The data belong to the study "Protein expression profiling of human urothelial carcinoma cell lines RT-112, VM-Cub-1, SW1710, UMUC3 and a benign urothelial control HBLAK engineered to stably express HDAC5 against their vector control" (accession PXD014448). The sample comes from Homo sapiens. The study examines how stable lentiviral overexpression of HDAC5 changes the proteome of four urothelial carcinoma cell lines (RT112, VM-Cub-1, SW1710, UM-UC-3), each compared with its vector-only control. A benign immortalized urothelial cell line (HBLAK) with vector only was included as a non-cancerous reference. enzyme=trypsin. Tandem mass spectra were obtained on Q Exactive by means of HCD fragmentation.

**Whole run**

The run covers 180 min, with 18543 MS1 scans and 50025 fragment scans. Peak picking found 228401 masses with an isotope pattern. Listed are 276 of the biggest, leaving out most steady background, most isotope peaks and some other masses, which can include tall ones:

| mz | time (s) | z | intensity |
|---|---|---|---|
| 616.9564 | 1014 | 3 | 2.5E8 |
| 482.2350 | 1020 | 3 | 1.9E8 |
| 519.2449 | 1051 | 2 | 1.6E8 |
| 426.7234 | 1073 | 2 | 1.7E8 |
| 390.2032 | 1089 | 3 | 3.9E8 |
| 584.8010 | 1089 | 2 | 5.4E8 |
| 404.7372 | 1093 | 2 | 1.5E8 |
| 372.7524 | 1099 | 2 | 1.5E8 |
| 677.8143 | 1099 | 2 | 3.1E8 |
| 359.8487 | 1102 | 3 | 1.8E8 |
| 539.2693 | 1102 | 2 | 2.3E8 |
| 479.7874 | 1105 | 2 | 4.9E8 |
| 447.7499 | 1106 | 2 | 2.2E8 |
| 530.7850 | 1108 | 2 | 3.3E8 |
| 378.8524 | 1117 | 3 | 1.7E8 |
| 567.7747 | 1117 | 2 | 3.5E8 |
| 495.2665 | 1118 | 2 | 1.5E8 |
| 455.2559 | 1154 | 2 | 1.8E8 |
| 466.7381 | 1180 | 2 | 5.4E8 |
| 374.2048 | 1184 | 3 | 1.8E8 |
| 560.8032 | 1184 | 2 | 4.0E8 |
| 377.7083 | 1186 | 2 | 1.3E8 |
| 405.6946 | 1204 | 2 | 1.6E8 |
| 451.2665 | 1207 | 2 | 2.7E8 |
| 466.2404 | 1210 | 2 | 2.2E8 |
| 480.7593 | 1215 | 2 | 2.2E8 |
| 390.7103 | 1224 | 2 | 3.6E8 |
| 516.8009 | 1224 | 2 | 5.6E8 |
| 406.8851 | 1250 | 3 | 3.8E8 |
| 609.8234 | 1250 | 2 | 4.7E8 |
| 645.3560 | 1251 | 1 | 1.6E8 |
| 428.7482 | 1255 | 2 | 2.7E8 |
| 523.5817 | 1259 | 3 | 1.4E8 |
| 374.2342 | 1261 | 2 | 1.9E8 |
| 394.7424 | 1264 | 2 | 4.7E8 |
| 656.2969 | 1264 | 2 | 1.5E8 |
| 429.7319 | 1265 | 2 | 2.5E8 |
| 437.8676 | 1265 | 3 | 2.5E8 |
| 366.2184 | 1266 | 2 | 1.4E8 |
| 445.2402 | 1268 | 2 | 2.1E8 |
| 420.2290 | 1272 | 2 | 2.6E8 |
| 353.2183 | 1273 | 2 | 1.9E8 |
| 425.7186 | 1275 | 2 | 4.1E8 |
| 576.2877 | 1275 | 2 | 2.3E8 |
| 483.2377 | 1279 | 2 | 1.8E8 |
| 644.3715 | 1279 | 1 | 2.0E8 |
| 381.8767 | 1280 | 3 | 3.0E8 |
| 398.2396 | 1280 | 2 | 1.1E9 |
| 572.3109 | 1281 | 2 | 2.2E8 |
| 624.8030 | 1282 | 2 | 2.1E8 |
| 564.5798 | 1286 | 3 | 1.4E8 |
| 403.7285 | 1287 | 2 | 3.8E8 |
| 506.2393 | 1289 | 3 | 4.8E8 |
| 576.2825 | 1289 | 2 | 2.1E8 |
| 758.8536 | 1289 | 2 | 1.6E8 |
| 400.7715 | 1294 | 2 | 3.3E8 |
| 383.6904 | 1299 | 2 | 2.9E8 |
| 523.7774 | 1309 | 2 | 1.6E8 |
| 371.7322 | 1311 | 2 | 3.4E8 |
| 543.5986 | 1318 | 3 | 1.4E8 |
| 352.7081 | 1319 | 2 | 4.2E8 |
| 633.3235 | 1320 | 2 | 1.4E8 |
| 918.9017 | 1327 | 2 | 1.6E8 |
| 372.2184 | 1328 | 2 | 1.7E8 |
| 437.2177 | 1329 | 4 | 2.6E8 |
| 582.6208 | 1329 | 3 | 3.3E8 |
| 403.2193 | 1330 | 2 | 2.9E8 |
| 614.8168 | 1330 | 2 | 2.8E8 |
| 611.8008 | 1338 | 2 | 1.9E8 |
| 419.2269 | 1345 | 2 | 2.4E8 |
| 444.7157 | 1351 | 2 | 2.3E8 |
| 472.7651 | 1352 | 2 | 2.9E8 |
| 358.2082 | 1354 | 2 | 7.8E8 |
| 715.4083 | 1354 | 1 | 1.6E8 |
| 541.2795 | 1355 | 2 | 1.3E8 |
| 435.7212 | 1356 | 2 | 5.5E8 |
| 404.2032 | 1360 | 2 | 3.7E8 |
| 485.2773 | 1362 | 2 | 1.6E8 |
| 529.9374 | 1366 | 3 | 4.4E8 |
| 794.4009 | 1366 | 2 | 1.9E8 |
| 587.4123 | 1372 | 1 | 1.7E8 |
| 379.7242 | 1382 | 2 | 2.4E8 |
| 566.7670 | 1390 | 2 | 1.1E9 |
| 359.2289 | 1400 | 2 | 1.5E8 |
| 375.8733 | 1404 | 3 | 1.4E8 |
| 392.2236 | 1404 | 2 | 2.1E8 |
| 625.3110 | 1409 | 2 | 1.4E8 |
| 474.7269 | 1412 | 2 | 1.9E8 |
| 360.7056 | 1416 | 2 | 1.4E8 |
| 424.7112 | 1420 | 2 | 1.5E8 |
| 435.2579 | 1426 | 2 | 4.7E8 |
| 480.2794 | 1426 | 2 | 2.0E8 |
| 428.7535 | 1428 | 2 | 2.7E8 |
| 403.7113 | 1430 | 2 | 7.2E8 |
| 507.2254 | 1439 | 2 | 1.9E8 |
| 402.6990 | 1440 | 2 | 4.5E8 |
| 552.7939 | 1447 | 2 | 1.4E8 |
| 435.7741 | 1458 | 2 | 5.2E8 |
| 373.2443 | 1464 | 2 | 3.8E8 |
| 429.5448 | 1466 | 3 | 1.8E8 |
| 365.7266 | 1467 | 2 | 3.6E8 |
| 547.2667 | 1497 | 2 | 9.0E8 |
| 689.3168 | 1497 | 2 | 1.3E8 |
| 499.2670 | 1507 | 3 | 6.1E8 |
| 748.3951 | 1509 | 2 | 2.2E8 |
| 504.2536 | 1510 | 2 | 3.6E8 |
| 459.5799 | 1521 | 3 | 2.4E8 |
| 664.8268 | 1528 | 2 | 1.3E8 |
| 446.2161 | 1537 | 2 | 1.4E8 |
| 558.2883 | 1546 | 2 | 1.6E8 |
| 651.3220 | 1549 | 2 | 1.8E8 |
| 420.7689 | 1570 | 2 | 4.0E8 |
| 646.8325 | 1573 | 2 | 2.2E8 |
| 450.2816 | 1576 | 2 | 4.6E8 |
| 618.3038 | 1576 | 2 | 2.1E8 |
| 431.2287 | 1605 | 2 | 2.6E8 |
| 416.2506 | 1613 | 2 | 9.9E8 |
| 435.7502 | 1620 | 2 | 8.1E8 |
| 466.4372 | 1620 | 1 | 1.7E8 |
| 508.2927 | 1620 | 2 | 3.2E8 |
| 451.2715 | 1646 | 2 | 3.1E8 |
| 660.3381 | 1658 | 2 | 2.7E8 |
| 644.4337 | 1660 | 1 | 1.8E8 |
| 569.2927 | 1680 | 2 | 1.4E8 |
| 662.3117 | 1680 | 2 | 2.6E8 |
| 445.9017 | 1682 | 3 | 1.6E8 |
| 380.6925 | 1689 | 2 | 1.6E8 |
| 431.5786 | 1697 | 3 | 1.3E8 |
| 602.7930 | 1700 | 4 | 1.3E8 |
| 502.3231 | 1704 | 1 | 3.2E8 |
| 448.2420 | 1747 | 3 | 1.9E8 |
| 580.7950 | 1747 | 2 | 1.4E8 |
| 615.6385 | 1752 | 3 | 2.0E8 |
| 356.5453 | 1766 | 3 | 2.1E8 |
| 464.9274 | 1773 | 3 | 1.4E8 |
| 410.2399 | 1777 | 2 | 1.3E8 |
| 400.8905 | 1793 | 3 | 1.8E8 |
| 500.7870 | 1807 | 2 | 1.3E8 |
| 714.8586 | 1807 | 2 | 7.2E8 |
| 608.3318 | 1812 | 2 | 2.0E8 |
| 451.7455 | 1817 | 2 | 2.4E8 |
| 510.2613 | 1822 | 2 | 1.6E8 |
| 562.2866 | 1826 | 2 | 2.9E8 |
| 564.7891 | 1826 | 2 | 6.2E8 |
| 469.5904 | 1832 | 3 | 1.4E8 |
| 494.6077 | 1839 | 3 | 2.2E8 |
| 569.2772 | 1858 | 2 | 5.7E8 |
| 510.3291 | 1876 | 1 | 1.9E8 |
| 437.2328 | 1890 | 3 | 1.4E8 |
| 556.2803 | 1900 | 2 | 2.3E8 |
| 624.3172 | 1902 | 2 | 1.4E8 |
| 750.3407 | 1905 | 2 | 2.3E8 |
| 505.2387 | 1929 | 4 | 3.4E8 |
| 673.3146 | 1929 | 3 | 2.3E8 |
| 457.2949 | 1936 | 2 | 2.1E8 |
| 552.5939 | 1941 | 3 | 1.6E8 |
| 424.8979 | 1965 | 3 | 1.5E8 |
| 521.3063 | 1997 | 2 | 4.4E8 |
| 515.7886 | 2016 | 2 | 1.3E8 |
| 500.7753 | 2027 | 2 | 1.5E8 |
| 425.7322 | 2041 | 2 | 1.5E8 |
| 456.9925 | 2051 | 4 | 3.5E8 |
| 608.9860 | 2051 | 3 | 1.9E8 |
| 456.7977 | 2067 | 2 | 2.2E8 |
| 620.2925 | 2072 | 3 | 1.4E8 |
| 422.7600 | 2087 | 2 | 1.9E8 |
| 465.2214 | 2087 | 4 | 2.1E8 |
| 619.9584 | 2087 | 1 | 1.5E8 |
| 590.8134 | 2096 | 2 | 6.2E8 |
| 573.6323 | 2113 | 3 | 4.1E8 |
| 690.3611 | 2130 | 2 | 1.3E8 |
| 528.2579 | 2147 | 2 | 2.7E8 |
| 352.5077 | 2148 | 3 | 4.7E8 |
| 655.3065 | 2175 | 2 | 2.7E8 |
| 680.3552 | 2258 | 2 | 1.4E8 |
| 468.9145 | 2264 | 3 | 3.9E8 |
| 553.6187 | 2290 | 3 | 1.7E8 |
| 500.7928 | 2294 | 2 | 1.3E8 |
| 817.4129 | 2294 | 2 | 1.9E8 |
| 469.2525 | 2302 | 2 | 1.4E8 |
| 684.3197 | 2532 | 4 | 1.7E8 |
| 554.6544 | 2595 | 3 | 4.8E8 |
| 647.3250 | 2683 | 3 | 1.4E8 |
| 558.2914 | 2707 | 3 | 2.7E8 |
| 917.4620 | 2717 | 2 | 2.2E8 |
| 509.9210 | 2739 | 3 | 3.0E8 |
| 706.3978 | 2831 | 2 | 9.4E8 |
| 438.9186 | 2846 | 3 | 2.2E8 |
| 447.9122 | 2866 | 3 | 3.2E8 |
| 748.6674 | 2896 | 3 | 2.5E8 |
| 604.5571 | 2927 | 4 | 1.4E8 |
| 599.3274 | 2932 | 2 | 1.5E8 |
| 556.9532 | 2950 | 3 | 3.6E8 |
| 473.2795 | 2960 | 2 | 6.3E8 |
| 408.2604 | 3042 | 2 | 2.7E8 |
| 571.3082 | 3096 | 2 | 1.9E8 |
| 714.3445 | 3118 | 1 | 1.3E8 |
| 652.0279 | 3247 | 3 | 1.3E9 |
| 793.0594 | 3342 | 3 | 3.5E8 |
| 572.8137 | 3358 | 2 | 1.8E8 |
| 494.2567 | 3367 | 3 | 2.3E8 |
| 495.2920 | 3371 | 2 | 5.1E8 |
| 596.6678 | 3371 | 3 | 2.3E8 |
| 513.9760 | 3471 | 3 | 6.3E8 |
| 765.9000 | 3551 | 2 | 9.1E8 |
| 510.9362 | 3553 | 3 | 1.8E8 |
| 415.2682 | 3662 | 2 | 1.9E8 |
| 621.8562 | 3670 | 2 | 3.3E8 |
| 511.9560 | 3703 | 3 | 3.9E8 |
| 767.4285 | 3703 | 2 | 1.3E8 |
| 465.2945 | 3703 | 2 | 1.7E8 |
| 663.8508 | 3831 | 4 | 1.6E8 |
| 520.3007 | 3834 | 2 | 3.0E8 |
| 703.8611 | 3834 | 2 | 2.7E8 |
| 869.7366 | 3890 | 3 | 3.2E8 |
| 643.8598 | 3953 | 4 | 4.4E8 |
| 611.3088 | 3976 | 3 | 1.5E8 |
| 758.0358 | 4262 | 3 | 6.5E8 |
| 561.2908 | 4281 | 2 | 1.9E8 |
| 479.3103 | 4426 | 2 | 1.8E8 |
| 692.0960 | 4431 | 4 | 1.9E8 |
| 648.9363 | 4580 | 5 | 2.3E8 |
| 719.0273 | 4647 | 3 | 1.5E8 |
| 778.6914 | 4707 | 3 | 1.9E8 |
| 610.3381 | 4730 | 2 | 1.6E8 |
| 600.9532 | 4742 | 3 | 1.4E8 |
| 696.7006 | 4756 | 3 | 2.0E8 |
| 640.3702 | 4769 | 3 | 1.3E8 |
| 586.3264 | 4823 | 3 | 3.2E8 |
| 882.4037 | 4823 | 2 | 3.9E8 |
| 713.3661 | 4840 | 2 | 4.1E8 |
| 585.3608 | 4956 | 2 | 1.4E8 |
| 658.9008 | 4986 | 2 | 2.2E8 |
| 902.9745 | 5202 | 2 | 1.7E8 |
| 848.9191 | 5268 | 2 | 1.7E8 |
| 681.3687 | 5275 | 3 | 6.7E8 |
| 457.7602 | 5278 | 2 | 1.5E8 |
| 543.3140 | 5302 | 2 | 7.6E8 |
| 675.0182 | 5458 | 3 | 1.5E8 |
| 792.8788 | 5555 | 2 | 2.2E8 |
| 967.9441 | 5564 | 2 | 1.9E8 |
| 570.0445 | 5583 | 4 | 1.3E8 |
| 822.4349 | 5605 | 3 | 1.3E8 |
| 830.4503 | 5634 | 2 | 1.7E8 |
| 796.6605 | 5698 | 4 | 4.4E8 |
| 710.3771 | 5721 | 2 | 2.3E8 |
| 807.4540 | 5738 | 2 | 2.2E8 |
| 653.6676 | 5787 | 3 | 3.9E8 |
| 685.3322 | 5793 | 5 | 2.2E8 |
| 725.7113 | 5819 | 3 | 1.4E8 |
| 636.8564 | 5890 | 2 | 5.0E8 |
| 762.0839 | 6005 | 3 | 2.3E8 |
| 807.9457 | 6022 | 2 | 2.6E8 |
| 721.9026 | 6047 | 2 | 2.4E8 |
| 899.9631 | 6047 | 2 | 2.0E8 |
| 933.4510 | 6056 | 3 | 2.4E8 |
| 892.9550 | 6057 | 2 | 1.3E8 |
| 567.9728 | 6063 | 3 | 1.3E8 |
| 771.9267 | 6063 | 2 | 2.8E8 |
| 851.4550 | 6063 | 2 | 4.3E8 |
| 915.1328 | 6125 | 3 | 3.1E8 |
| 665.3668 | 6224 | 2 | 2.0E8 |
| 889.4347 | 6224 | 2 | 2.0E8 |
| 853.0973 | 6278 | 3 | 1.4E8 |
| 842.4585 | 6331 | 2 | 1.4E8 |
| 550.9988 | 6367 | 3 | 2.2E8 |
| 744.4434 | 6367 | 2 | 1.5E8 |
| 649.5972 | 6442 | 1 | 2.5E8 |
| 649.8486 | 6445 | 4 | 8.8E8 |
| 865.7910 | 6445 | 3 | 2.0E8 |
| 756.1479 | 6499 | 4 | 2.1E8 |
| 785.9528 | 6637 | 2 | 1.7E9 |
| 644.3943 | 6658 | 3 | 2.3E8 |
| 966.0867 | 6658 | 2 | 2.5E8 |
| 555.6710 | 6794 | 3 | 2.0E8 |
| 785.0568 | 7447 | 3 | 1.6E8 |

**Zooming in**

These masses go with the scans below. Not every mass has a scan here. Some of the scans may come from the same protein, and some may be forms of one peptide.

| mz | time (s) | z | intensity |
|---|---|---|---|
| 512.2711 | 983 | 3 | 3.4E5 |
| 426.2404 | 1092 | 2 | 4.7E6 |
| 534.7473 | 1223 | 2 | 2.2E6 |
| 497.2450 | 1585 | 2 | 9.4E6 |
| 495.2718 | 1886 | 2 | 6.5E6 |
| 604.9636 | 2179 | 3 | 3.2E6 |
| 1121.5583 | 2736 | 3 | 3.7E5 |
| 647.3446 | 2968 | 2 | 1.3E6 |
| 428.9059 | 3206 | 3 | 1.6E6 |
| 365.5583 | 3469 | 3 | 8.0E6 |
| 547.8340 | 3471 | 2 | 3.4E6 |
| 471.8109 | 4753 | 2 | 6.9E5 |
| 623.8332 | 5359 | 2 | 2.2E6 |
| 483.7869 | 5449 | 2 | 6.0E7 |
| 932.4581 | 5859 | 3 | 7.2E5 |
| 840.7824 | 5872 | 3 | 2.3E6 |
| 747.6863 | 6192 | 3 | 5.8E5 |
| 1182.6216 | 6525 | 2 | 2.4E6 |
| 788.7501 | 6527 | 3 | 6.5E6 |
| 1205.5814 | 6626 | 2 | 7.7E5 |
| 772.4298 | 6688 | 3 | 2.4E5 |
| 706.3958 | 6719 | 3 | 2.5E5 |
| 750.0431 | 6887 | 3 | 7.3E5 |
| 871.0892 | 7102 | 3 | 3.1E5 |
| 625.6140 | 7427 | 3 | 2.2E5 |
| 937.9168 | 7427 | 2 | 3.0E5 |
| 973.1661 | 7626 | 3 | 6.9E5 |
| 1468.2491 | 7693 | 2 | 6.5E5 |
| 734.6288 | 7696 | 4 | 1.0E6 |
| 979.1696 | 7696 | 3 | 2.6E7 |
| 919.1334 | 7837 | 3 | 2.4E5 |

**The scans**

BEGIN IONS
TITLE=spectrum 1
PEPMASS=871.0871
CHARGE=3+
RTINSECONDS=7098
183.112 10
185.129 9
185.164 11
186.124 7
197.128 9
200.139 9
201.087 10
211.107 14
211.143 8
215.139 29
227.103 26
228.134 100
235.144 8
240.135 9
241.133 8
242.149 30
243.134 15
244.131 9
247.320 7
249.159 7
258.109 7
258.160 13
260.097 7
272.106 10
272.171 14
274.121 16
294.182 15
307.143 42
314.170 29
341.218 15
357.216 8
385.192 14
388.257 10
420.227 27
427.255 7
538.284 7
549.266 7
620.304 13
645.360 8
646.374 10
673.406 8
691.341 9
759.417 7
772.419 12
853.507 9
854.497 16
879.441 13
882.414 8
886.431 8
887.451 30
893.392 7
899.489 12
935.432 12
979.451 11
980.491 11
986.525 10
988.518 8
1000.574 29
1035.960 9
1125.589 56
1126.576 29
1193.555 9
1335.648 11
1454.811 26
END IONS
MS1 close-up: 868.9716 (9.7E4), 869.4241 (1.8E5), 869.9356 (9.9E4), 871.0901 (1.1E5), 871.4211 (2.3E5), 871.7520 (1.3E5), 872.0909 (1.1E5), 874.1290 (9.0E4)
Call: VQLAELIDC(+57.02)LDKDYWEAELC(+57.02)K
Confidence: good
From: Nucleosome-remodeling factor subunit BPTF (BPTF, Q12830)
Peak annotations:
y2 307.143
y3 420.227
y4 549.266
y5 620.304
y7 935.432
y15(2+) 979.451
y16(2+) 1035.960
b2 228.134
b3 341.218
b2-NH3 211.107
a2 200.139
int. LAE 314.170
int. LDK 357.216
int. LAEL 427.255

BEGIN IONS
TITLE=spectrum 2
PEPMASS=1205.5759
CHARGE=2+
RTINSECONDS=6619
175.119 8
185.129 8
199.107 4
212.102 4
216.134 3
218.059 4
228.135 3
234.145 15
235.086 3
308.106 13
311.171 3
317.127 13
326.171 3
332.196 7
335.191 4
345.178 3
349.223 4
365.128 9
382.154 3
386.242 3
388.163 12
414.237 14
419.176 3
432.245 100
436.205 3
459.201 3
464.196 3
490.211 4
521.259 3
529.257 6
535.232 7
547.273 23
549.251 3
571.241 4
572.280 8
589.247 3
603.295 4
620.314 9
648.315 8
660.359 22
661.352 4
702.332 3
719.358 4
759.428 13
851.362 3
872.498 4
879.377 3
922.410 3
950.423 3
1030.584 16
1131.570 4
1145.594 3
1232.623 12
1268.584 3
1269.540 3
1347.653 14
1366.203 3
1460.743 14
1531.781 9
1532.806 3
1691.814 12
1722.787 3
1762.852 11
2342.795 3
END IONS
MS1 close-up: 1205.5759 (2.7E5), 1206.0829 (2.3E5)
Call: ALFC(+57.02)GVAC(+57.02)ALDSDGTLVLDPTSK
Confidence: good
From: Exosome complex component RRP46 (EXOSC5, Q9NQT4)
Peak annotations:
y2 234.145
y3 335.191
y4 432.245
y5 547.273
y6 660.359
y7 759.428
y8 872.498
y10 1030.584
y11 1145.594
y12 1232.623
y13 1347.653
y14 1460.743
y15 1531.781
y16 1691.814
y17 1762.852
b2 185.129
b3 332.196
b5 549.251
b6 648.315
b7 719.358
b8 879.377
b9 950.423
y2-H2O 216.134
y4-H2O 414.237
y5-H2O 529.257
int. PT 199.107
int. C(+57.02)G 218.059
int. GVA 228.135
int. FC(+57.02) 308.106
int. C(+57.02)GV 317.127
int. LDP 326.171
int. FC(+57.02)G 365.128
int. C(+57.02)GVA 388.163
int. FC(+57.02)GV 464.196

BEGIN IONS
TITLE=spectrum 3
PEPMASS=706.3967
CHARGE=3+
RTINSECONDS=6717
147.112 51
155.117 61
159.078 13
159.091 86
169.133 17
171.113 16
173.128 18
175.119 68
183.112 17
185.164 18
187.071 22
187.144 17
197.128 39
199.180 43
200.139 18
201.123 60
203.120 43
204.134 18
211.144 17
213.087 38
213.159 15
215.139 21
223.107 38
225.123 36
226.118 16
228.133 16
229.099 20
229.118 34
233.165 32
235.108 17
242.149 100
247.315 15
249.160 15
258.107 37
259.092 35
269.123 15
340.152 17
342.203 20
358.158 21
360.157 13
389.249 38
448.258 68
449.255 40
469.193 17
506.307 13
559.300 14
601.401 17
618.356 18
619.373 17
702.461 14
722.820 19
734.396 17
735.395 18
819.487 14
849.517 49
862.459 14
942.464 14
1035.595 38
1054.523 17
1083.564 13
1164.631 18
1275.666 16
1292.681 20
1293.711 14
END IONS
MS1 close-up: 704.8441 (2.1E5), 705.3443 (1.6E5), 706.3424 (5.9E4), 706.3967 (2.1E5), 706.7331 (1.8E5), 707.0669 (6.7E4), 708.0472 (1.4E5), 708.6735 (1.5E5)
Call: LQEEVLIQEWFTLVNKK
Confidence: good
From: EH domain-binding protein 1-like protein 1 (EHBP1L1, Q8N3D4)
Peak annotations:
y1 147.112
y3 389.249
y5 601.401
y7 849.517
y8 1035.595
y9 1164.631
b2 242.149
y10-NH3 1275.666
b2-NH3 225.123
int. EVL 342.203
int. EEV 358.158
immonium W 159.091

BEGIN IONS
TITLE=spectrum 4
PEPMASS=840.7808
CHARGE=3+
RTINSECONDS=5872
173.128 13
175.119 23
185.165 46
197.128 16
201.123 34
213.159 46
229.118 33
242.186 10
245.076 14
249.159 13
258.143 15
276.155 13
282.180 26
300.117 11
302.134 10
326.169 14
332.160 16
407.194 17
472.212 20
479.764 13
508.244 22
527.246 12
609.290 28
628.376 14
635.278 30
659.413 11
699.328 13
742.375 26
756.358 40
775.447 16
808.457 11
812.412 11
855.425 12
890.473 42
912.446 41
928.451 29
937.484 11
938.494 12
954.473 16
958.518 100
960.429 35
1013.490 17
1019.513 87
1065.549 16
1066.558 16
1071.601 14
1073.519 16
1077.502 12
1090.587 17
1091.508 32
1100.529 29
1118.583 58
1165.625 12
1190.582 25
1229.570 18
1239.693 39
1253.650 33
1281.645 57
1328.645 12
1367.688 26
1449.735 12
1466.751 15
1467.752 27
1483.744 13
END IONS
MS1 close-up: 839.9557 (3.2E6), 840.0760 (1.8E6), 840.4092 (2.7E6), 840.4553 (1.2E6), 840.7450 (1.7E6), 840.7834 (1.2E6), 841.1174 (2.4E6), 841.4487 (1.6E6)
Call: RLLSSAFDEVYPALPSDVQTAIK
Confidence: good
From: Importin-5 (IPO5, O00410)
Peak annotations:
y6 659.413
y9 958.518
y9(2+) 479.764
y10 1071.601
y12 1239.693
b6 628.376
b7 775.447
b8 890.473
b9 1019.513
b10 1118.583
b11 1281.645
b13 1449.735
a10 1090.587
a11 1253.650
int. PAL 282.180
int. PSD 300.117
int. SDV 302.134
int. YPA 332.160
int. PSDVQ 527.246
Likely co-fragmented peptide: IKWGDAGAEYVVESTGVFTTMEK, charge 3, m/z 840.08; its peaks: b2 242.186, y2 276.155, y3 407.194, y4 508.244, y5 609.290, y6 756.358, y7 855.425, y8 912.446, b9 928.451, y9 1013.490, b10 1091.508, y10 1100.529, b11 1190.582, y11 1229.570, y12 1328.645

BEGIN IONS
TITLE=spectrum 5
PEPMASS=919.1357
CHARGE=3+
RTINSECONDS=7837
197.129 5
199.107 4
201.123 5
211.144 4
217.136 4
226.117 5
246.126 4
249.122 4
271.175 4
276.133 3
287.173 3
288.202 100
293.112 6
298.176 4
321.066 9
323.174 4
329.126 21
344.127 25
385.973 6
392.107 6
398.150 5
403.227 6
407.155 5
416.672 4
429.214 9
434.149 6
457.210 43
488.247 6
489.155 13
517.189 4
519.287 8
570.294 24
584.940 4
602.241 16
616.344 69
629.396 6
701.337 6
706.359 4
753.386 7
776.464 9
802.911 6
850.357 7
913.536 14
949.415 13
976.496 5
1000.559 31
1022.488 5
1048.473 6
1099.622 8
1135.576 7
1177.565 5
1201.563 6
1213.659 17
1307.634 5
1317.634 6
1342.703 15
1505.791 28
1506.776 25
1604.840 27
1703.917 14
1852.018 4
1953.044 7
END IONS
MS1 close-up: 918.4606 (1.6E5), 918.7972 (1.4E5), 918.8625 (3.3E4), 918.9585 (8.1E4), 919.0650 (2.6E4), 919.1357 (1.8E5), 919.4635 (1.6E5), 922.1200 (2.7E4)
Call: VTPAC(+57.02)C(+57.02)ITFVVYENVSHFLLDLR with an M+2 precursor
Confidence: firm
From: Solute carrier family 25 member 32 (SLC25A32, Q9H2D1)
Peak annotations:
y2 288.202
y3 403.227
y5 629.396
y6 776.464
y7 913.536
y8 1000.559
y9 1099.622
y10 1213.659
y11 1342.703
y12 1505.791
y12(2+) 753.386
y13 1604.840
y13(2+) 802.911
y14 1703.917
b2 201.123
b3 298.176
y2-NH3 271.175
int. TP 199.107
int. TF 249.122
int. YE 293.112
int. C(+57.02)C(+57.02) 321.066
int. PAC(+57.02) 329.126
int. AC(+57.02)C(+57.02) 392.107
int. YEN 407.155
int. C(+57.02)C(+57.02)I 434.149
int. PAC(+57.02)C(+57.02) 489.155
int. PAC(+57.02)C(+57.02)I 602.241

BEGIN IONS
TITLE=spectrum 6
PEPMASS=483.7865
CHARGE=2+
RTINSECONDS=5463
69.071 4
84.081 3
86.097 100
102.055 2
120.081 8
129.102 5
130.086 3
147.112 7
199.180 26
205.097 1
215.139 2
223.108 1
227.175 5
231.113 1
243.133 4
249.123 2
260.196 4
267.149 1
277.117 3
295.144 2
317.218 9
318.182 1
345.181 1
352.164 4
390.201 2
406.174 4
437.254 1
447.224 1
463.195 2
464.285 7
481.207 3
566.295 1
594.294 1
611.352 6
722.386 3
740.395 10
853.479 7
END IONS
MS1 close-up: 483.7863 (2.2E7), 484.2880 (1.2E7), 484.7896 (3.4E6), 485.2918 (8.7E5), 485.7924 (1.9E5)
Call: ILEFFGLK
Confidence: firm
From: Protein disulfide-isomerase (P4HB, P07237)
Peak annotations:
y1 147.112
y2 260.196
y3 317.218
y4 464.285
y5 611.352
y6 740.395
y7 853.479
b2 227.175
y1-H2O 129.102
y1-NH3 130.086
y6-H2O 722.386
a2 199.180
int. FG 205.097
int. LE-CO 215.139
int. LE 243.133
int. EF-CO 249.123
int. FF-CO 267.149
int. EF 277.117
int. FF 295.144
int. FGL 318.182
int. FFG 352.164
int. LEF 390.201
int. EFFG 481.207
immonium K-NH3 84.081
immonium L/I 86.097
immonium E 102.055
immonium F 120.081

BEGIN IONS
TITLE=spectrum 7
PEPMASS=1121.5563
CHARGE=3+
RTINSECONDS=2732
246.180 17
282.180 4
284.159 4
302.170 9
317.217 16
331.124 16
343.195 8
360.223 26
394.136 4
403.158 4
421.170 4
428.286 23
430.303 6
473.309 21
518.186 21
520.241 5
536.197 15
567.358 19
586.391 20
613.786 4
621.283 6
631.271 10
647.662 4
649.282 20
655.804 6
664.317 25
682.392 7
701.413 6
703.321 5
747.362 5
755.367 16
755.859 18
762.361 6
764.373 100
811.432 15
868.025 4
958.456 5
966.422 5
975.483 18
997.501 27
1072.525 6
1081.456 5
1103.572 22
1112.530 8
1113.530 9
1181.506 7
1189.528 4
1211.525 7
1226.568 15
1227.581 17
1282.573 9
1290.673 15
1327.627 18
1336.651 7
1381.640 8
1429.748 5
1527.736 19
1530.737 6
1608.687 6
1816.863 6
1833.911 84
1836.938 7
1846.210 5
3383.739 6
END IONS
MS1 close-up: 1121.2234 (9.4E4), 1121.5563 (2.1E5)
Call: no peptide assigned

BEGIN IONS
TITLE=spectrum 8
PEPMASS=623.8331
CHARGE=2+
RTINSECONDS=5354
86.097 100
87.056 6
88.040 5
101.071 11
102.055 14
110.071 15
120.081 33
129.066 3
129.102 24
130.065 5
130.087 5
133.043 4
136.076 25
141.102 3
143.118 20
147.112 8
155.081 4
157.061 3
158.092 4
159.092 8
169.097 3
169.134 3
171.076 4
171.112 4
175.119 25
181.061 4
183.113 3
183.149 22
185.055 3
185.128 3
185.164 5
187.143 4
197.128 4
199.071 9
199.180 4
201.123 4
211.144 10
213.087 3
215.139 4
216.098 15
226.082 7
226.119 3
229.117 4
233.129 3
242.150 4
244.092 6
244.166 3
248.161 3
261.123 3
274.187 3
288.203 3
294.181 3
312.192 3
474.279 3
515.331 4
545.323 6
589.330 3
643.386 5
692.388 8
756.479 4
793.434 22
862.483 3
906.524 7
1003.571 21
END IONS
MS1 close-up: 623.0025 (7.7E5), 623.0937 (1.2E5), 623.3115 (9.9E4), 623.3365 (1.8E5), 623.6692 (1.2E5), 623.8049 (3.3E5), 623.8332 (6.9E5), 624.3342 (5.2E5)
Call: NEPLTFAWLR
Confidence: firm
From: ATP-dependent RNA helicase SUPV3L1, mitochondrial (SUPV3L1, Q8IYB8)
Peak annotations:
y1 175.119
y2 288.203
y3 474.279
y4 545.323
y5 692.388
y6 793.434
y7 906.524
y8 1003.571
b2 244.092
y1-NH3 158.092
b2-H2O 226.082
a1 87.056
a2 216.098
int. PL-CO 183.149
int. LT-CO 187.143
int. LT-H2O 197.128
int. PL 211.144
int. LT 215.139
int. PLT-H2O 294.181
int. PLT 312.192
immonium L/I 86.097
immonium E 102.055
immonium F 120.081
immonium W 159.092

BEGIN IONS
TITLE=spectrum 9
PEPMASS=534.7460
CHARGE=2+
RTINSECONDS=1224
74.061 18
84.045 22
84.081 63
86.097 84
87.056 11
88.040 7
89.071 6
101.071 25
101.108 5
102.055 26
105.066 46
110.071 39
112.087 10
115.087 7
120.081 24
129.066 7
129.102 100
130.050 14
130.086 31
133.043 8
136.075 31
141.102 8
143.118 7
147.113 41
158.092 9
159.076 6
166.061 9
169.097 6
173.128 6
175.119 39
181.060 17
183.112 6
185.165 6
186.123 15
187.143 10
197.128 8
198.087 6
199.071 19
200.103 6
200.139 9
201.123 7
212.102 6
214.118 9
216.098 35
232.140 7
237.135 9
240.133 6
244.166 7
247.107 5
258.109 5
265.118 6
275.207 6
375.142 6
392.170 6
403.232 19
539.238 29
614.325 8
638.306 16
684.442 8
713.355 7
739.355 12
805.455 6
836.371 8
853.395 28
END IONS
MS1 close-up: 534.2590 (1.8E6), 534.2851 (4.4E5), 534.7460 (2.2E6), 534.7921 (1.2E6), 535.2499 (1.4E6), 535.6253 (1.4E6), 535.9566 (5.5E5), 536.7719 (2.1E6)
Call: SQNTVFC(+57.02)GR
Confidence: firm
From: THO complex subunit 1 (THOC1, Q96FV9)
Peak annotations:
y1 175.119
y2 232.140
y3 392.170
y4 539.238
y5 638.306
y6 739.355
y7 853.395
b2 216.098
y1-NH3 158.092
y3-NH3 375.142
y7-NH3 836.371
b2-H2O 198.087
b2-NH3 199.071
immonium T 74.061
immonium Q-NH3 84.045
immonium N 87.056
immonium Q 101.071
immonium R-NH3 112.087
immonium F 120.081
immonium C(cam) 133.043

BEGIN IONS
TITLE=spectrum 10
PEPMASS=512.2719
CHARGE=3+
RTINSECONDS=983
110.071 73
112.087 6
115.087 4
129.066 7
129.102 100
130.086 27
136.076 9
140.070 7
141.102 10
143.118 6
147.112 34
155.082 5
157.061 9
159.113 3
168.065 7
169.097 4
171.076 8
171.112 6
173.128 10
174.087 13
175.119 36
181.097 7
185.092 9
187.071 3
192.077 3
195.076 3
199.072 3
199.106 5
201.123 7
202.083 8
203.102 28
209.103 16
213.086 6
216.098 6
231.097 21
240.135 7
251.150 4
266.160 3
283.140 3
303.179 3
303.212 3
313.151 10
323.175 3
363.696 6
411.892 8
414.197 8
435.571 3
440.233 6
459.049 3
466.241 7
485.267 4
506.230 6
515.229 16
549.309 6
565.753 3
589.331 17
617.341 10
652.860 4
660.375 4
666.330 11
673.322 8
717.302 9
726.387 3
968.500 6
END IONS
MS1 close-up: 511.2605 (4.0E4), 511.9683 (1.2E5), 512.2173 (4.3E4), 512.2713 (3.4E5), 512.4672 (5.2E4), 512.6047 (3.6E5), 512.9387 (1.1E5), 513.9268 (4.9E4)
Call: TEAHKEIHSQQVK
Confidence: firm
From: Syntaxin-18 (STX18, Q9P2W9)
Peak annotations:
y1 147.112
y5 589.331
y6 726.387
y6(2+) 363.696
y8 968.500
y10(2+) 617.341
y10(3+) 411.892
y11(2+) 652.860
y11(3+) 435.571
b2 231.097
y1-H2O 129.102
y1-NH3 130.086
y4-NH3 485.267
b2-H2O 213.086
a2 203.102
int. EAHK 466.241
immonium H 110.071

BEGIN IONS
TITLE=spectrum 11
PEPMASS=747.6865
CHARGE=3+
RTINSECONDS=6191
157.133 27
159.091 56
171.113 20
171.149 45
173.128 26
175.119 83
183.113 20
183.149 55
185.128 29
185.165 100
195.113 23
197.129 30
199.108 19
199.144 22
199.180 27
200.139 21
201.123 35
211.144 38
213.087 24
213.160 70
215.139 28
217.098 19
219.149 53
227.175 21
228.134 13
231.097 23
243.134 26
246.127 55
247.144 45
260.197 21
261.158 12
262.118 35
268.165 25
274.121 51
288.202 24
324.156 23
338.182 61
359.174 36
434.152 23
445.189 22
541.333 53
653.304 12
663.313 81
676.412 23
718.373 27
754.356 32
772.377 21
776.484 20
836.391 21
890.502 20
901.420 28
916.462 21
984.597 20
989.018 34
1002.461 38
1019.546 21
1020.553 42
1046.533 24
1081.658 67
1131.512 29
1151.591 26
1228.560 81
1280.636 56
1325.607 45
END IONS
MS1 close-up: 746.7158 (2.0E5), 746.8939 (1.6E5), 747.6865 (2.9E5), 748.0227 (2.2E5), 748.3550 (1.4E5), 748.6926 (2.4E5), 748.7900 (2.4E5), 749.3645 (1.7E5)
Call: VVC(+57.02)IC(+57.02)LGNPPETFTWEYR
Confidence: firm
From: Bleomycin hydrolase (BLMH, Q13867)
Peak annotations:
y1 175.119
y2 338.182
y4 653.304
y5 754.356
y6 901.420
y7 1002.461
y8 1131.512
y9 1228.560
y10 1325.607
y10(2+) 663.313
b2 199.144
b3 359.174
a2 171.149
int. PPE 324.156
int. C(+57.02)IC(+57.02) 434.152
int. C(+57.02)LGN 445.189
immonium W 159.091

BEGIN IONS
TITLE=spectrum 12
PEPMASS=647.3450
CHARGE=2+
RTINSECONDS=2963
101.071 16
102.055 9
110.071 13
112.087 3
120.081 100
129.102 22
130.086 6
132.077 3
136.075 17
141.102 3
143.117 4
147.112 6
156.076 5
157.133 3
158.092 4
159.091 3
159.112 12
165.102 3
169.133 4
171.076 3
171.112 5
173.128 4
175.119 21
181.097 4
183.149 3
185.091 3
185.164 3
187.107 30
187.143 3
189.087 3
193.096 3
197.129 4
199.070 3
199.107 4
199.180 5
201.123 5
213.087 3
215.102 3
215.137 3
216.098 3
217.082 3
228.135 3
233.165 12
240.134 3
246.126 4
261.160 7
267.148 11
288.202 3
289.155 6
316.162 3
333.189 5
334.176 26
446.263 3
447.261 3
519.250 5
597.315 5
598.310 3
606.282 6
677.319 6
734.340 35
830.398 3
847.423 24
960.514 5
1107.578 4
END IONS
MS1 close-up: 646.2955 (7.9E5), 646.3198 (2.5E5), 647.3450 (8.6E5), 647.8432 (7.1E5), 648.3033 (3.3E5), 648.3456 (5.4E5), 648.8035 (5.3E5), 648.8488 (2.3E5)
Call: SVFILGASGETGR
Confidence: firm
From: Isoform 3 of Protein HTATIP2 (HTATIP2, Q9BUP3-3) (or a close relative)
Peak annotations:
y1 175.119
y3 333.189
y5 519.250
y6 606.282
y7 677.319
y8 734.340
y9 847.423
y10 960.514
y11 1107.578
b2 187.107
b3 334.176
b4 447.261
y1-NH3 158.092
y9-NH3 830.398
b3-H2O 316.162
a2 159.112
int. LG-CO 143.117
int. LG 171.112
int. GAS 216.098
int. FI-CO 233.165
int. FI 261.160
immonium E 102.055
immonium R-NH3 112.087
immonium F 120.081

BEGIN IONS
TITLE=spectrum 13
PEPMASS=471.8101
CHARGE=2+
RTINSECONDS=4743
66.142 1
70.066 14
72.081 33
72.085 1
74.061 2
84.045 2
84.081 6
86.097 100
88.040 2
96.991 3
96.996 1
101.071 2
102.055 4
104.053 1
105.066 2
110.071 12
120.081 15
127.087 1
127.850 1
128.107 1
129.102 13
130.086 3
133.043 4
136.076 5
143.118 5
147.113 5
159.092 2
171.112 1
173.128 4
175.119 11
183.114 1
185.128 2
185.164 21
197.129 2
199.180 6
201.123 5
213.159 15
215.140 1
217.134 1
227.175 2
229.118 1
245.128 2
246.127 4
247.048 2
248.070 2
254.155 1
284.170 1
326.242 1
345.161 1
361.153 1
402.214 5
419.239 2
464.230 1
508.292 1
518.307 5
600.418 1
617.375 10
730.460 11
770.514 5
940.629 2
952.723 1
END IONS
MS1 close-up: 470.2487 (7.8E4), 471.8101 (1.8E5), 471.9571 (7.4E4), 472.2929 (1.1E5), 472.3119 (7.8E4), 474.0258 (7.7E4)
Call: VLIVVPFR
Confidence: firm
From: U3 small nucleolar RNA-associated protein 25 homolog (UTP25, Q68CQ4)
Peak annotations:
y1 175.119
y3 419.239
y4 518.307
y5 617.375
y6 730.460
b2 213.159
b3 326.242
y3-NH3 402.214
a2 185.164
int. VP 197.129
int. LI-CO 199.180
int. PF-CO 217.134
int. LI 227.175
int. PF 245.128
immonium P 70.066
immonium V 72.081
immonium L/I 86.097
immonium F 120.081

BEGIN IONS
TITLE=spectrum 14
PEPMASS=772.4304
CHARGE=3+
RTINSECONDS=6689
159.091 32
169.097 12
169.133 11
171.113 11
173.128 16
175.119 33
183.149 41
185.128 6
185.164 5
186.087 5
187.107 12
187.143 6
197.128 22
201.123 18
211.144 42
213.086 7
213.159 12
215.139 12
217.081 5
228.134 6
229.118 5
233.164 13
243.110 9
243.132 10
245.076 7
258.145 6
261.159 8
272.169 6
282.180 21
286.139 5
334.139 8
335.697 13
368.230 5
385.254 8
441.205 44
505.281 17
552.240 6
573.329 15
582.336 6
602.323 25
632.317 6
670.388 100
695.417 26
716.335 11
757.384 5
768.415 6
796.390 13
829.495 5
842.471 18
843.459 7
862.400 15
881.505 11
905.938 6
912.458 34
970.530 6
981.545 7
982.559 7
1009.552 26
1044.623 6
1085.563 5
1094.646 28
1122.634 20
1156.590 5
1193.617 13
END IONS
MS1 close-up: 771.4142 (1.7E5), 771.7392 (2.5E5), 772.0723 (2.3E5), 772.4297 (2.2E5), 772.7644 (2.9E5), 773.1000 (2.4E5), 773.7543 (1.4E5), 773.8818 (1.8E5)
Call: ASRPGLLWQLPLAPVFQPTSH
Confidence: good
From: Folylpolyglutamate synthase, mitochondrial (FPGS, Q05932)
Peak annotations:
y2 243.110
y4 441.205
y6 716.335
y8 912.458
y11 1193.617
b6 582.336
b7 695.417
b8 881.505
b9 1009.552
b9(2+) 505.281
b10 1122.634
y5-NH3 552.240
a10 1094.646
int. PLA 282.180
int. PTS 286.139
immonium W 159.091

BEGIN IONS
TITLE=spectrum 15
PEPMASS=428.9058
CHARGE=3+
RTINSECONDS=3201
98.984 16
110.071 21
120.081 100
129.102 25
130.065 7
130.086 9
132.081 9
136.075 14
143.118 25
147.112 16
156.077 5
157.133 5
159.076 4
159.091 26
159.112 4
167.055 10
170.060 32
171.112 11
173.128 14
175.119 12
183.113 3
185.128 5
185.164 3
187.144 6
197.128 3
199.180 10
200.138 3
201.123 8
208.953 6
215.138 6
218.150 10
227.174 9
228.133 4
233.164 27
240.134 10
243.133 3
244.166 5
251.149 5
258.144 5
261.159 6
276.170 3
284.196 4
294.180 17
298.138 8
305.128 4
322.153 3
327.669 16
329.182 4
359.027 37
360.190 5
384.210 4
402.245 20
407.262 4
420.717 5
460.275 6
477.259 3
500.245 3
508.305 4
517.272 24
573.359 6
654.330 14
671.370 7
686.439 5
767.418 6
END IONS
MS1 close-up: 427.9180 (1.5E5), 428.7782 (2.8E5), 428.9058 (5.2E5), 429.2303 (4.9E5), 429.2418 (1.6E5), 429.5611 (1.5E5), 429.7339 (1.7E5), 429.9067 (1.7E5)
Call: FLASVLHN(+0.98)GLGR
Confidence: firm
From: Large ribosomal subunit protein mL43 (MRPL43, Q8N983)
Peak annotations:
y1 175.119
y4 402.245
y5 517.272
y6 654.330
y6(2+) 327.669
y7 767.418
y7(2+) 384.210
y9(2+) 477.259
b2 261.159
y5-NH3 500.245
a2 233.164
int. GLG 228.133
int. ASV-H2O 240.134
int. ASV 258.144
immonium H 110.071
immonium F 120.081

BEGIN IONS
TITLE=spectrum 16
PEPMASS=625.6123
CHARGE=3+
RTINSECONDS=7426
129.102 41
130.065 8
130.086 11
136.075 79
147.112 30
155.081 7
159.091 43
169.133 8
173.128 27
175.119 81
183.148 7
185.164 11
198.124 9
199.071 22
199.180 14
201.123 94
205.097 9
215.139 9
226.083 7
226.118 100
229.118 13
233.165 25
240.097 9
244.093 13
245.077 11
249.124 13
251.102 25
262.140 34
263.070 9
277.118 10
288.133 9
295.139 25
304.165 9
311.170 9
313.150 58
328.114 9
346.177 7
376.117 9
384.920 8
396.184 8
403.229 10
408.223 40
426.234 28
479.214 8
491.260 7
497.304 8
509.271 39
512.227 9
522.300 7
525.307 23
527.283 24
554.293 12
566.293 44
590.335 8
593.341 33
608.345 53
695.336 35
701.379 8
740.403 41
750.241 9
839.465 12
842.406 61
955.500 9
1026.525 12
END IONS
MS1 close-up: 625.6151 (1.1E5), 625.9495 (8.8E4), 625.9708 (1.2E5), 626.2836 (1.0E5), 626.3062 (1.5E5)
Call: NEDEMMVAIFEYIDR
Confidence: firm
From: 5'-3' exoribonuclease 2 (XRN2, Q9H0D6)
Peak annotations:
y1 175.119
y3 403.229
y4 566.293
y5 695.336
y6 842.406
y8 1026.525
b2 244.093
b6 750.241
y9-H2O(2+) 554.293
b2-H2O 226.083
int. DEM 376.117
immonium Y 136.075

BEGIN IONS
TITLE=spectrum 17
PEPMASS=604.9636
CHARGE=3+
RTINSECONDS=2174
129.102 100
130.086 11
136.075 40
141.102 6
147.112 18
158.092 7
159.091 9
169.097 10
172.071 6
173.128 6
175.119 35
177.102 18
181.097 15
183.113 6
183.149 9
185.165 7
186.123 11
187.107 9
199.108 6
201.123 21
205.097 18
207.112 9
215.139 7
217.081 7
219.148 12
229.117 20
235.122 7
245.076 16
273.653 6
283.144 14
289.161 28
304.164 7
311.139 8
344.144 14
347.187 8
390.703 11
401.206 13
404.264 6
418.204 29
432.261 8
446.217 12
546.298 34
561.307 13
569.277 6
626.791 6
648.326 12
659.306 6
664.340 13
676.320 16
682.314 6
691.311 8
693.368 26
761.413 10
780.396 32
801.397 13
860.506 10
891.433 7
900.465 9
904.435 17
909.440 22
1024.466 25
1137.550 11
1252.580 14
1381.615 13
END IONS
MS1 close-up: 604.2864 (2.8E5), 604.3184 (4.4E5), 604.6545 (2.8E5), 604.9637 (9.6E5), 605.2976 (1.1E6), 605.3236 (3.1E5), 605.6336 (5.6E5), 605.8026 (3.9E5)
Call: ELRRQ(-17.03)NEDIEPTSSR
Confidence: speculative
Competing matches: ELRRQN(-17.03)EDIEPTSSR [speculative]
From: WD repeat-containing protein 70 (WDR70, Q9NW82), if the peptide is right
Peak annotations (first sequence):
y1 175.119
y6 676.320
y8 904.435
b6 780.396
b6(2+) 390.703
b7 909.440
b8 1024.466
b9 1137.550
b9(2+) 569.277
b11(2+) 682.314
y1-NH3 158.092
b7-H2O 891.433
b7-H2O(2+) 446.217
a2 215.139

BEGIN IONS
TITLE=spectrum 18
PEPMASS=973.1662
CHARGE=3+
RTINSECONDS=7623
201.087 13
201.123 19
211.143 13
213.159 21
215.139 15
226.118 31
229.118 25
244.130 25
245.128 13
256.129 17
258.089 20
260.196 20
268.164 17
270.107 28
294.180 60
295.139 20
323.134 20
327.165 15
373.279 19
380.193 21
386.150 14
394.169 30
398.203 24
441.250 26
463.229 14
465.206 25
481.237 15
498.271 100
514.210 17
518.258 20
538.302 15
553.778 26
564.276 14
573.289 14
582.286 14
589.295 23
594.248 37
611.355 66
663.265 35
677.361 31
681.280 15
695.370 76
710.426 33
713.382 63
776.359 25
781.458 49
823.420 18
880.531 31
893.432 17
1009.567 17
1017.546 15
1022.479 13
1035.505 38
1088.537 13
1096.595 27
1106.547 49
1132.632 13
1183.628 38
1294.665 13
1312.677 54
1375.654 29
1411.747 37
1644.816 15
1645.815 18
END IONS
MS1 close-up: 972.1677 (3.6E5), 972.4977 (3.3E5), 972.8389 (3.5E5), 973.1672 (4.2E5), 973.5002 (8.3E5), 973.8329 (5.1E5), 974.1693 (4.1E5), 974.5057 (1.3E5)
Call: TGPAAT(-18.01)TLPDGAAAESLVESSEVAVIGFFK
Confidence: fair
Competing matches: TGPAATT(-18.01)LPDGAAAESLVESSEVAVIGFFK [speculative]
From: Protein disulfide-isomerase (P4HB, P07237)
Peak annotations (first sequence):
y2 294.180
y3 441.250
y4 498.271
y5 611.355
y6 710.426
y7 781.458
y8 880.531
y9 1009.567
y10 1096.595
y11 1183.628
y12 1312.677
y13 1411.747
b3 256.129
b4 327.165
b5 398.203
b6 481.237
b7 582.286
b8 695.370
b12 1035.505
b13 1106.547
y12-H2O 1294.665
b5-H2O 380.193
b6-H2O 463.229
b7-H2O 564.276
b8-H2O 677.361
b13-H2O 1088.537
b16-H2O 1375.654
int. AE 201.087
int. SL 201.123
int. LP 211.143
int. LV 213.159
int. TL 215.139
int. GPA 226.118
int. VE 229.118
int. PDG 270.107

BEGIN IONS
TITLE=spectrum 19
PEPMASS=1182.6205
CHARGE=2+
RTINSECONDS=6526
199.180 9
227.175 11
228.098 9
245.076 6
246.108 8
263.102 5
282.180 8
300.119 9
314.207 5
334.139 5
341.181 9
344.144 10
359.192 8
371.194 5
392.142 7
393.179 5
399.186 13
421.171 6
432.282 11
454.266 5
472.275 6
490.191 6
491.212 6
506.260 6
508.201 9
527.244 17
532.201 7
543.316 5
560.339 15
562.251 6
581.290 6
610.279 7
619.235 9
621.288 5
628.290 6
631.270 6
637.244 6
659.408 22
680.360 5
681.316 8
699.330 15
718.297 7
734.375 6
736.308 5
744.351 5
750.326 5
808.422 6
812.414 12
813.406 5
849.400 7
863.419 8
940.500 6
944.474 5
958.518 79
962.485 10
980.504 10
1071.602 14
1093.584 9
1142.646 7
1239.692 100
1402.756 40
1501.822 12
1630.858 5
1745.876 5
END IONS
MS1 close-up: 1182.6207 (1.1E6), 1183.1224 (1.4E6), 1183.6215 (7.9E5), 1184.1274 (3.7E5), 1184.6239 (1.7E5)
Against scan 4, this peptide measures about 156.09 Da lighter. Shared peaks include that scan's y6, y9, y10 and y12. Shifted by that mass: scan 4's b6 to 472.275 (b5 here), b8 to 734.375 (b7 here), b9 to 863.419 (b8 here), b10 to 962.485 (b9 here).
Call: LLSSAFDEVYPALPSDVQTAIK
Confidence: firm
From: Importin-5 (IPO5, O00410)
Peak annotations:
y4 432.282
y5 560.339
y6 659.408
y9 958.518
y10 1071.602
y11 1142.646
y12 1239.692
y13 1402.756
y14 1501.822
y15 1630.858
b2 227.175
b3 314.207
b5 472.275
b7 734.375
b8 863.419
b9 962.485
y5-NH3 543.316
y9-H2O 940.500
b5-H2O 454.266
b9-H2O 944.474
a2 199.180
int. SSA-H2O 228.098
int. DE 245.076
int. SSA 246.108
int. FD 263.102
int. PAL 282.180
int. PSD 300.119
int. AFD 334.139
int. DEV 344.144
int. LSSA 359.192
int. FDE 392.142
int. SSAF 393.179
int. PSDV 399.186
int. SAFD 421.171
int. FDEV 491.212
int. PSDVQ 527.244
int. PALPSD 581.290
int. PSDVQT 628.290

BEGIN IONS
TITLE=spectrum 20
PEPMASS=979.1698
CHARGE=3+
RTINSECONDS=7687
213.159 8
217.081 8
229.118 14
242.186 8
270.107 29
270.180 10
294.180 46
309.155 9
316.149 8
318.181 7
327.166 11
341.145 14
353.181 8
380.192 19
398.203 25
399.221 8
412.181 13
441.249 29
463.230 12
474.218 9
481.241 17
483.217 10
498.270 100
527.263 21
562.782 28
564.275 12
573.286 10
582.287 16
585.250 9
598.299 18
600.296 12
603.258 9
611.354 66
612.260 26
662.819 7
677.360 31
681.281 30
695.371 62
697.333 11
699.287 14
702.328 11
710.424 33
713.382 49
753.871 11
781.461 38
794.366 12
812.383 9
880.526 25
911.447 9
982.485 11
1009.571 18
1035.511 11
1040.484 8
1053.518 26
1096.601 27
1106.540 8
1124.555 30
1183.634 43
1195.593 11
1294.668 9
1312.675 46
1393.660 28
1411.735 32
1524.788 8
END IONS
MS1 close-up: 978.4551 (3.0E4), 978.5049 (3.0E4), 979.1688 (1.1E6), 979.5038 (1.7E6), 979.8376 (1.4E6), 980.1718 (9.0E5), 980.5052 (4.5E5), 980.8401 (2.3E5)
Call: TGPAATTLPDGAAAESLVESSEVAVIGFFK
Confidence: firm
From: Protein disulfide-isomerase (P4HB, P07237)
Peak annotations:
y2 294.180
y3 441.249
y4 498.270
y5 611.354
y6 710.424
y7 781.461
y8 880.526
y9 1009.571
y10 1096.601
y11 1183.634
y12 1312.675
y13 1411.735
b4 327.166
b5 398.203
b7 600.296
b8 713.382
b11 982.485
b12 1053.518
b13 1124.555
b14 1195.593
y12-H2O 1294.668
b4-H2O 309.155
b5-H2O 380.192
b6-H2O 481.241
b7-H2O 582.287
b8-H2O 695.371
b12-H2O 1035.511
b13-H2O 1106.540
b16-H2O 1393.660
int. LV 213.159
int. ES 217.081
int. VE 229.118
int. PDG 270.107
int. VAV 270.180
int. VES 316.149
int. IGF 318.181
int. PDGA 341.145
int. EVAV 399.221
int. PDGAA 412.181
int. PDGAAA 483.217

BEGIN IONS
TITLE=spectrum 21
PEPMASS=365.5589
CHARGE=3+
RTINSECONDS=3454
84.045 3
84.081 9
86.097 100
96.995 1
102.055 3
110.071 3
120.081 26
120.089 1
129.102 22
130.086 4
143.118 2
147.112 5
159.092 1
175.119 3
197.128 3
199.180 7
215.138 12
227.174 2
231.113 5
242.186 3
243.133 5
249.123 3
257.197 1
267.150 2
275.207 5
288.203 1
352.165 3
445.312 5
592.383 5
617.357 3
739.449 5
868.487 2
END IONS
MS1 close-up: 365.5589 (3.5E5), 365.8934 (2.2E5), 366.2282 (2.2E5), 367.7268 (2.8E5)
Against scan 6, the neutral mass is about 128.10 Da heavier. Shared peaks include scan 6's b2 and y1. Shifted by that mass: that scan's y3 to 445.312 (y4 here), y4 to 592.383 (y5 here), y5 to 739.449 (y6 here), y6 to 868.487 (y7 here).
Call: ILEFFGLKK
Confidence: firm
From: Protein disulfide-isomerase (P4HB, P07237)
Peak annotations:
y1 147.112
y2 275.207
y4 445.312
y5 592.383
y6 739.449
y7 868.487
b2 227.174
y1-H2O 129.102
y1-NH3 130.086
y2-H2O 257.197
a2 199.180
int. LE-CO 215.138
int. LK 242.186
int. LE 243.133
int. FFG 352.165
immonium E-H2O 84.045
immonium K-NH3 84.081
immonium L/I 86.097
immonium E 102.055
immonium F 120.081

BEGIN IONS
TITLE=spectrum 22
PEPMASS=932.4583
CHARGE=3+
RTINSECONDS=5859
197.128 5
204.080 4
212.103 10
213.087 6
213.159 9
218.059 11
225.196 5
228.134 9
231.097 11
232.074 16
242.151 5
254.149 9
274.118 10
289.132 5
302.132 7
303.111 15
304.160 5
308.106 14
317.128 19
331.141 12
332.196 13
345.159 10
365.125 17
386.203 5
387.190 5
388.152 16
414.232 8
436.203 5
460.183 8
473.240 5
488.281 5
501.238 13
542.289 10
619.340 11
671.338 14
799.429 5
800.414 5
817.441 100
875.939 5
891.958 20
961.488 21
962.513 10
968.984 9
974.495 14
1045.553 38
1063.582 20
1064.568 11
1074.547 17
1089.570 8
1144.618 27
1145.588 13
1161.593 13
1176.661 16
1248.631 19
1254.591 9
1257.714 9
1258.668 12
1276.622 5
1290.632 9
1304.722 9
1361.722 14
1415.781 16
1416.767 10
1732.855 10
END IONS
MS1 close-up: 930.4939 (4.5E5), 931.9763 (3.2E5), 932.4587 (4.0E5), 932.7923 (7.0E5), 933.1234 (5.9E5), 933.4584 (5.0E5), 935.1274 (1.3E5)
Compared with scan 2, this peptide measures about 385.22 Da heavier. Recurring here: that scan's b3. Moved by the same mass: scan 2's y6 to 1045.553 (y9 here), y8 to 1257.714 (y11 here), y10 to 1415.781 (y13 here), y13 to 1732.855 (y16 here).
Call: ALFC(+57.02)GVAC(+57.02)ALDSDGTLVLDPTSKQEK
Confidence: good
From: Exosome complex component RRP46 (EXOSC5, Q9NQT4)
Peak annotations:
y5 619.340
y7 817.441
y9 1045.553
y10 1144.618
y11 1257.714
y13 1415.781
y16 1732.855
b3 332.196
y3-H2O 386.203
y3-NH3 387.190
y7-H2O 799.429
y7-NH3 800.414
int. GVA 228.134
int. AC(+57.02)A 303.111
int. C(+57.02)GV 317.128
int. VAC(+57.02) 331.141
int. C(+57.02)AL 345.159
int. FC(+57.02)G 365.125
int. PTSK 414.232
int. C(+57.02)ALD 460.183
int. PTSKQE 671.338

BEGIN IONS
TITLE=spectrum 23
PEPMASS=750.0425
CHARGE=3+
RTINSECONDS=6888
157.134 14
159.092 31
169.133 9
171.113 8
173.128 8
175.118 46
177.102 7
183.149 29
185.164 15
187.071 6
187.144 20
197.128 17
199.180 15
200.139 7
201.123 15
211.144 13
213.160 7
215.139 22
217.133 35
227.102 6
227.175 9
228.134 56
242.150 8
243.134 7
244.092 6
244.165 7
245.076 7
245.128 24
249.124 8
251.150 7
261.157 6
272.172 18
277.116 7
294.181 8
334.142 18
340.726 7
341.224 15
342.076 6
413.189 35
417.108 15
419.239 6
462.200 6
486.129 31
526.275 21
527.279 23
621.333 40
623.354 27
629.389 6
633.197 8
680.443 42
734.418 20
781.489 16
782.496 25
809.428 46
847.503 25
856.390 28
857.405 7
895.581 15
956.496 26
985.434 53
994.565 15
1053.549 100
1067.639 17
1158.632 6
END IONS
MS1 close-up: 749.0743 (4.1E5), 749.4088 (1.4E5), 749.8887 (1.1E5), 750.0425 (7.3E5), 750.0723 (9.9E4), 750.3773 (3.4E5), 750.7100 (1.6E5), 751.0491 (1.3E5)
Call: (+57.02)-AFHITNDEPIPFWTFLSR
Confidence: tentative
Competing matches: AFH(+57.02)ITNDEPIPFWTFLSR [speculative]
From: Sterol-4-alpha-carboxylate 3-dehydrogenase, decarboxylating (NSDHL, Q15738), if the peptide is right
Peak annotations (first sequence):
y1 175.118
y5 623.354
y6 809.428
y7 956.496
y8 1053.549
y8(2+) 527.279
b3 413.189
b4 526.275
b7 856.390
b8 985.434
immonium W 159.092

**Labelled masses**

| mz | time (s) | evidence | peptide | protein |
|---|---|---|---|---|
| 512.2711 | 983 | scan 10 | TEAHKEIHSQQVK | STX18 |
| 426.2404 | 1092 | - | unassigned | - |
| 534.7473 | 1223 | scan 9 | SQNTVFC(+57.02)GR | THOC1 |
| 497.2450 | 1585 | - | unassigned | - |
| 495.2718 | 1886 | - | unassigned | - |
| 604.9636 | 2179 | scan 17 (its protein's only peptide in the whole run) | ELRRQ(-17.03)NEDIEPTSSR (only a guess) | WDR70, if the peptide is right (rests on one peptide) |
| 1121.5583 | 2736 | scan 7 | unassigned | - |
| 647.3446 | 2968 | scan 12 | SVFILGASGETGR | HTATIP2 (or a close relative) |
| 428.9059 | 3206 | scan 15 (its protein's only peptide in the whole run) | FLASVLHN(+0.98)GLGR | MRPL43 (rests on one peptide) |
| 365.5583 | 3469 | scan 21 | ILEFFGLKK | P4HB |
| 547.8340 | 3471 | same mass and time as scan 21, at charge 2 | ILEFFGLKK | P4HB |
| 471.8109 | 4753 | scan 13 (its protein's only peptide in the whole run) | VLIVVPFR | UTP25 (rests on one peptide) |
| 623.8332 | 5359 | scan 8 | NEPLTFAWLR | SUPV3L1 |
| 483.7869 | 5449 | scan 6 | ILEFFGLK | P4HB |
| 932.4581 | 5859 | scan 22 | ALFC(+57.02)GVAC(+57.02)ALDSDGTLVLDPTSKQEK | EXOSC5 |
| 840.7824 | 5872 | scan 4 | RLLSSAFDEVYPALPSDVQTAIK | IPO5 |
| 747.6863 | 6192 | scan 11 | VVC(+57.02)IC(+57.02)LGNPPETFTWEYR | BLMH |
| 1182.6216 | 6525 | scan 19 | LLSSAFDEVYPALPSDVQTAIK | IPO5 |
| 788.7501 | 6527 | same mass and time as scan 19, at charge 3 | LLSSAFDEVYPALPSDVQTAIK | IPO5 |
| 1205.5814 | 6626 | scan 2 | ALFC(+57.02)GVAC(+57.02)ALDSDGTLVLDPTSK | EXOSC5 |
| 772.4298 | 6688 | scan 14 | ASRPGLLWQLPLAPVFQPTSH | FPGS |
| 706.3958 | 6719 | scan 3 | LQEEVLIQEWFTLVNKK | EHBP1L1 |
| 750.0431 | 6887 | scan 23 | (+57.02)-AFHITNDEPIPFWTFLSR (uncertain) | NSDHL, if the peptide is right |
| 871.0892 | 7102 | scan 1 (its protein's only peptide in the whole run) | VQLAELIDC(+57.02)LDKDYWEAELC(+57.02)K | BPTF (rests on one peptide) |
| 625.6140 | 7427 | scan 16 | NEDEMMVAIFEYIDR | XRN2 |
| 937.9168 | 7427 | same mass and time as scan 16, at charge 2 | NEDEMMVAIFEYIDR | XRN2 |
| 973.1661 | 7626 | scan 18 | TGPAAT(-18.01)TLPDGAAAESLVESSEVAVIGFFK (site uncertain) | P4HB |
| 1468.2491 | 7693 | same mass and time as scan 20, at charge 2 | TGPAATTLPDGAAAESLVESSEVAVIGFFK | P4HB |
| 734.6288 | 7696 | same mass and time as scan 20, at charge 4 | TGPAATTLPDGAAAESLVESSEVAVIGFFK | P4HB |
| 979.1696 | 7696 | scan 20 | TGPAATTLPDGAAAESLVESSEVAVIGFFK | P4HB |
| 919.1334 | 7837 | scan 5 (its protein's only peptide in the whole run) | VTPAC(+57.02)C(+57.02)ITFVVYENVSHFLLDLR with an M+2 precursor | SLC25A32 (rests on one peptide) |

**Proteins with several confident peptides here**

- Scans 2 and 22: 2 peptides of Exosome complex component RRP46 (EXOSC5, Q9NQT4). These scans cover residues 150-175 of its 235 residues.
- Scans 4 and 19: 2 peptides of Importin-5 (IPO5, O00410). These scans cover residues 68-90 of its 1097 residues.
- Scans 6, 18, 20 and 21: 3 peptides of Protein disulfide-isomerase (P4HB, P07237). These scans cover residues 133-162 and 301-309 of its 508 residues.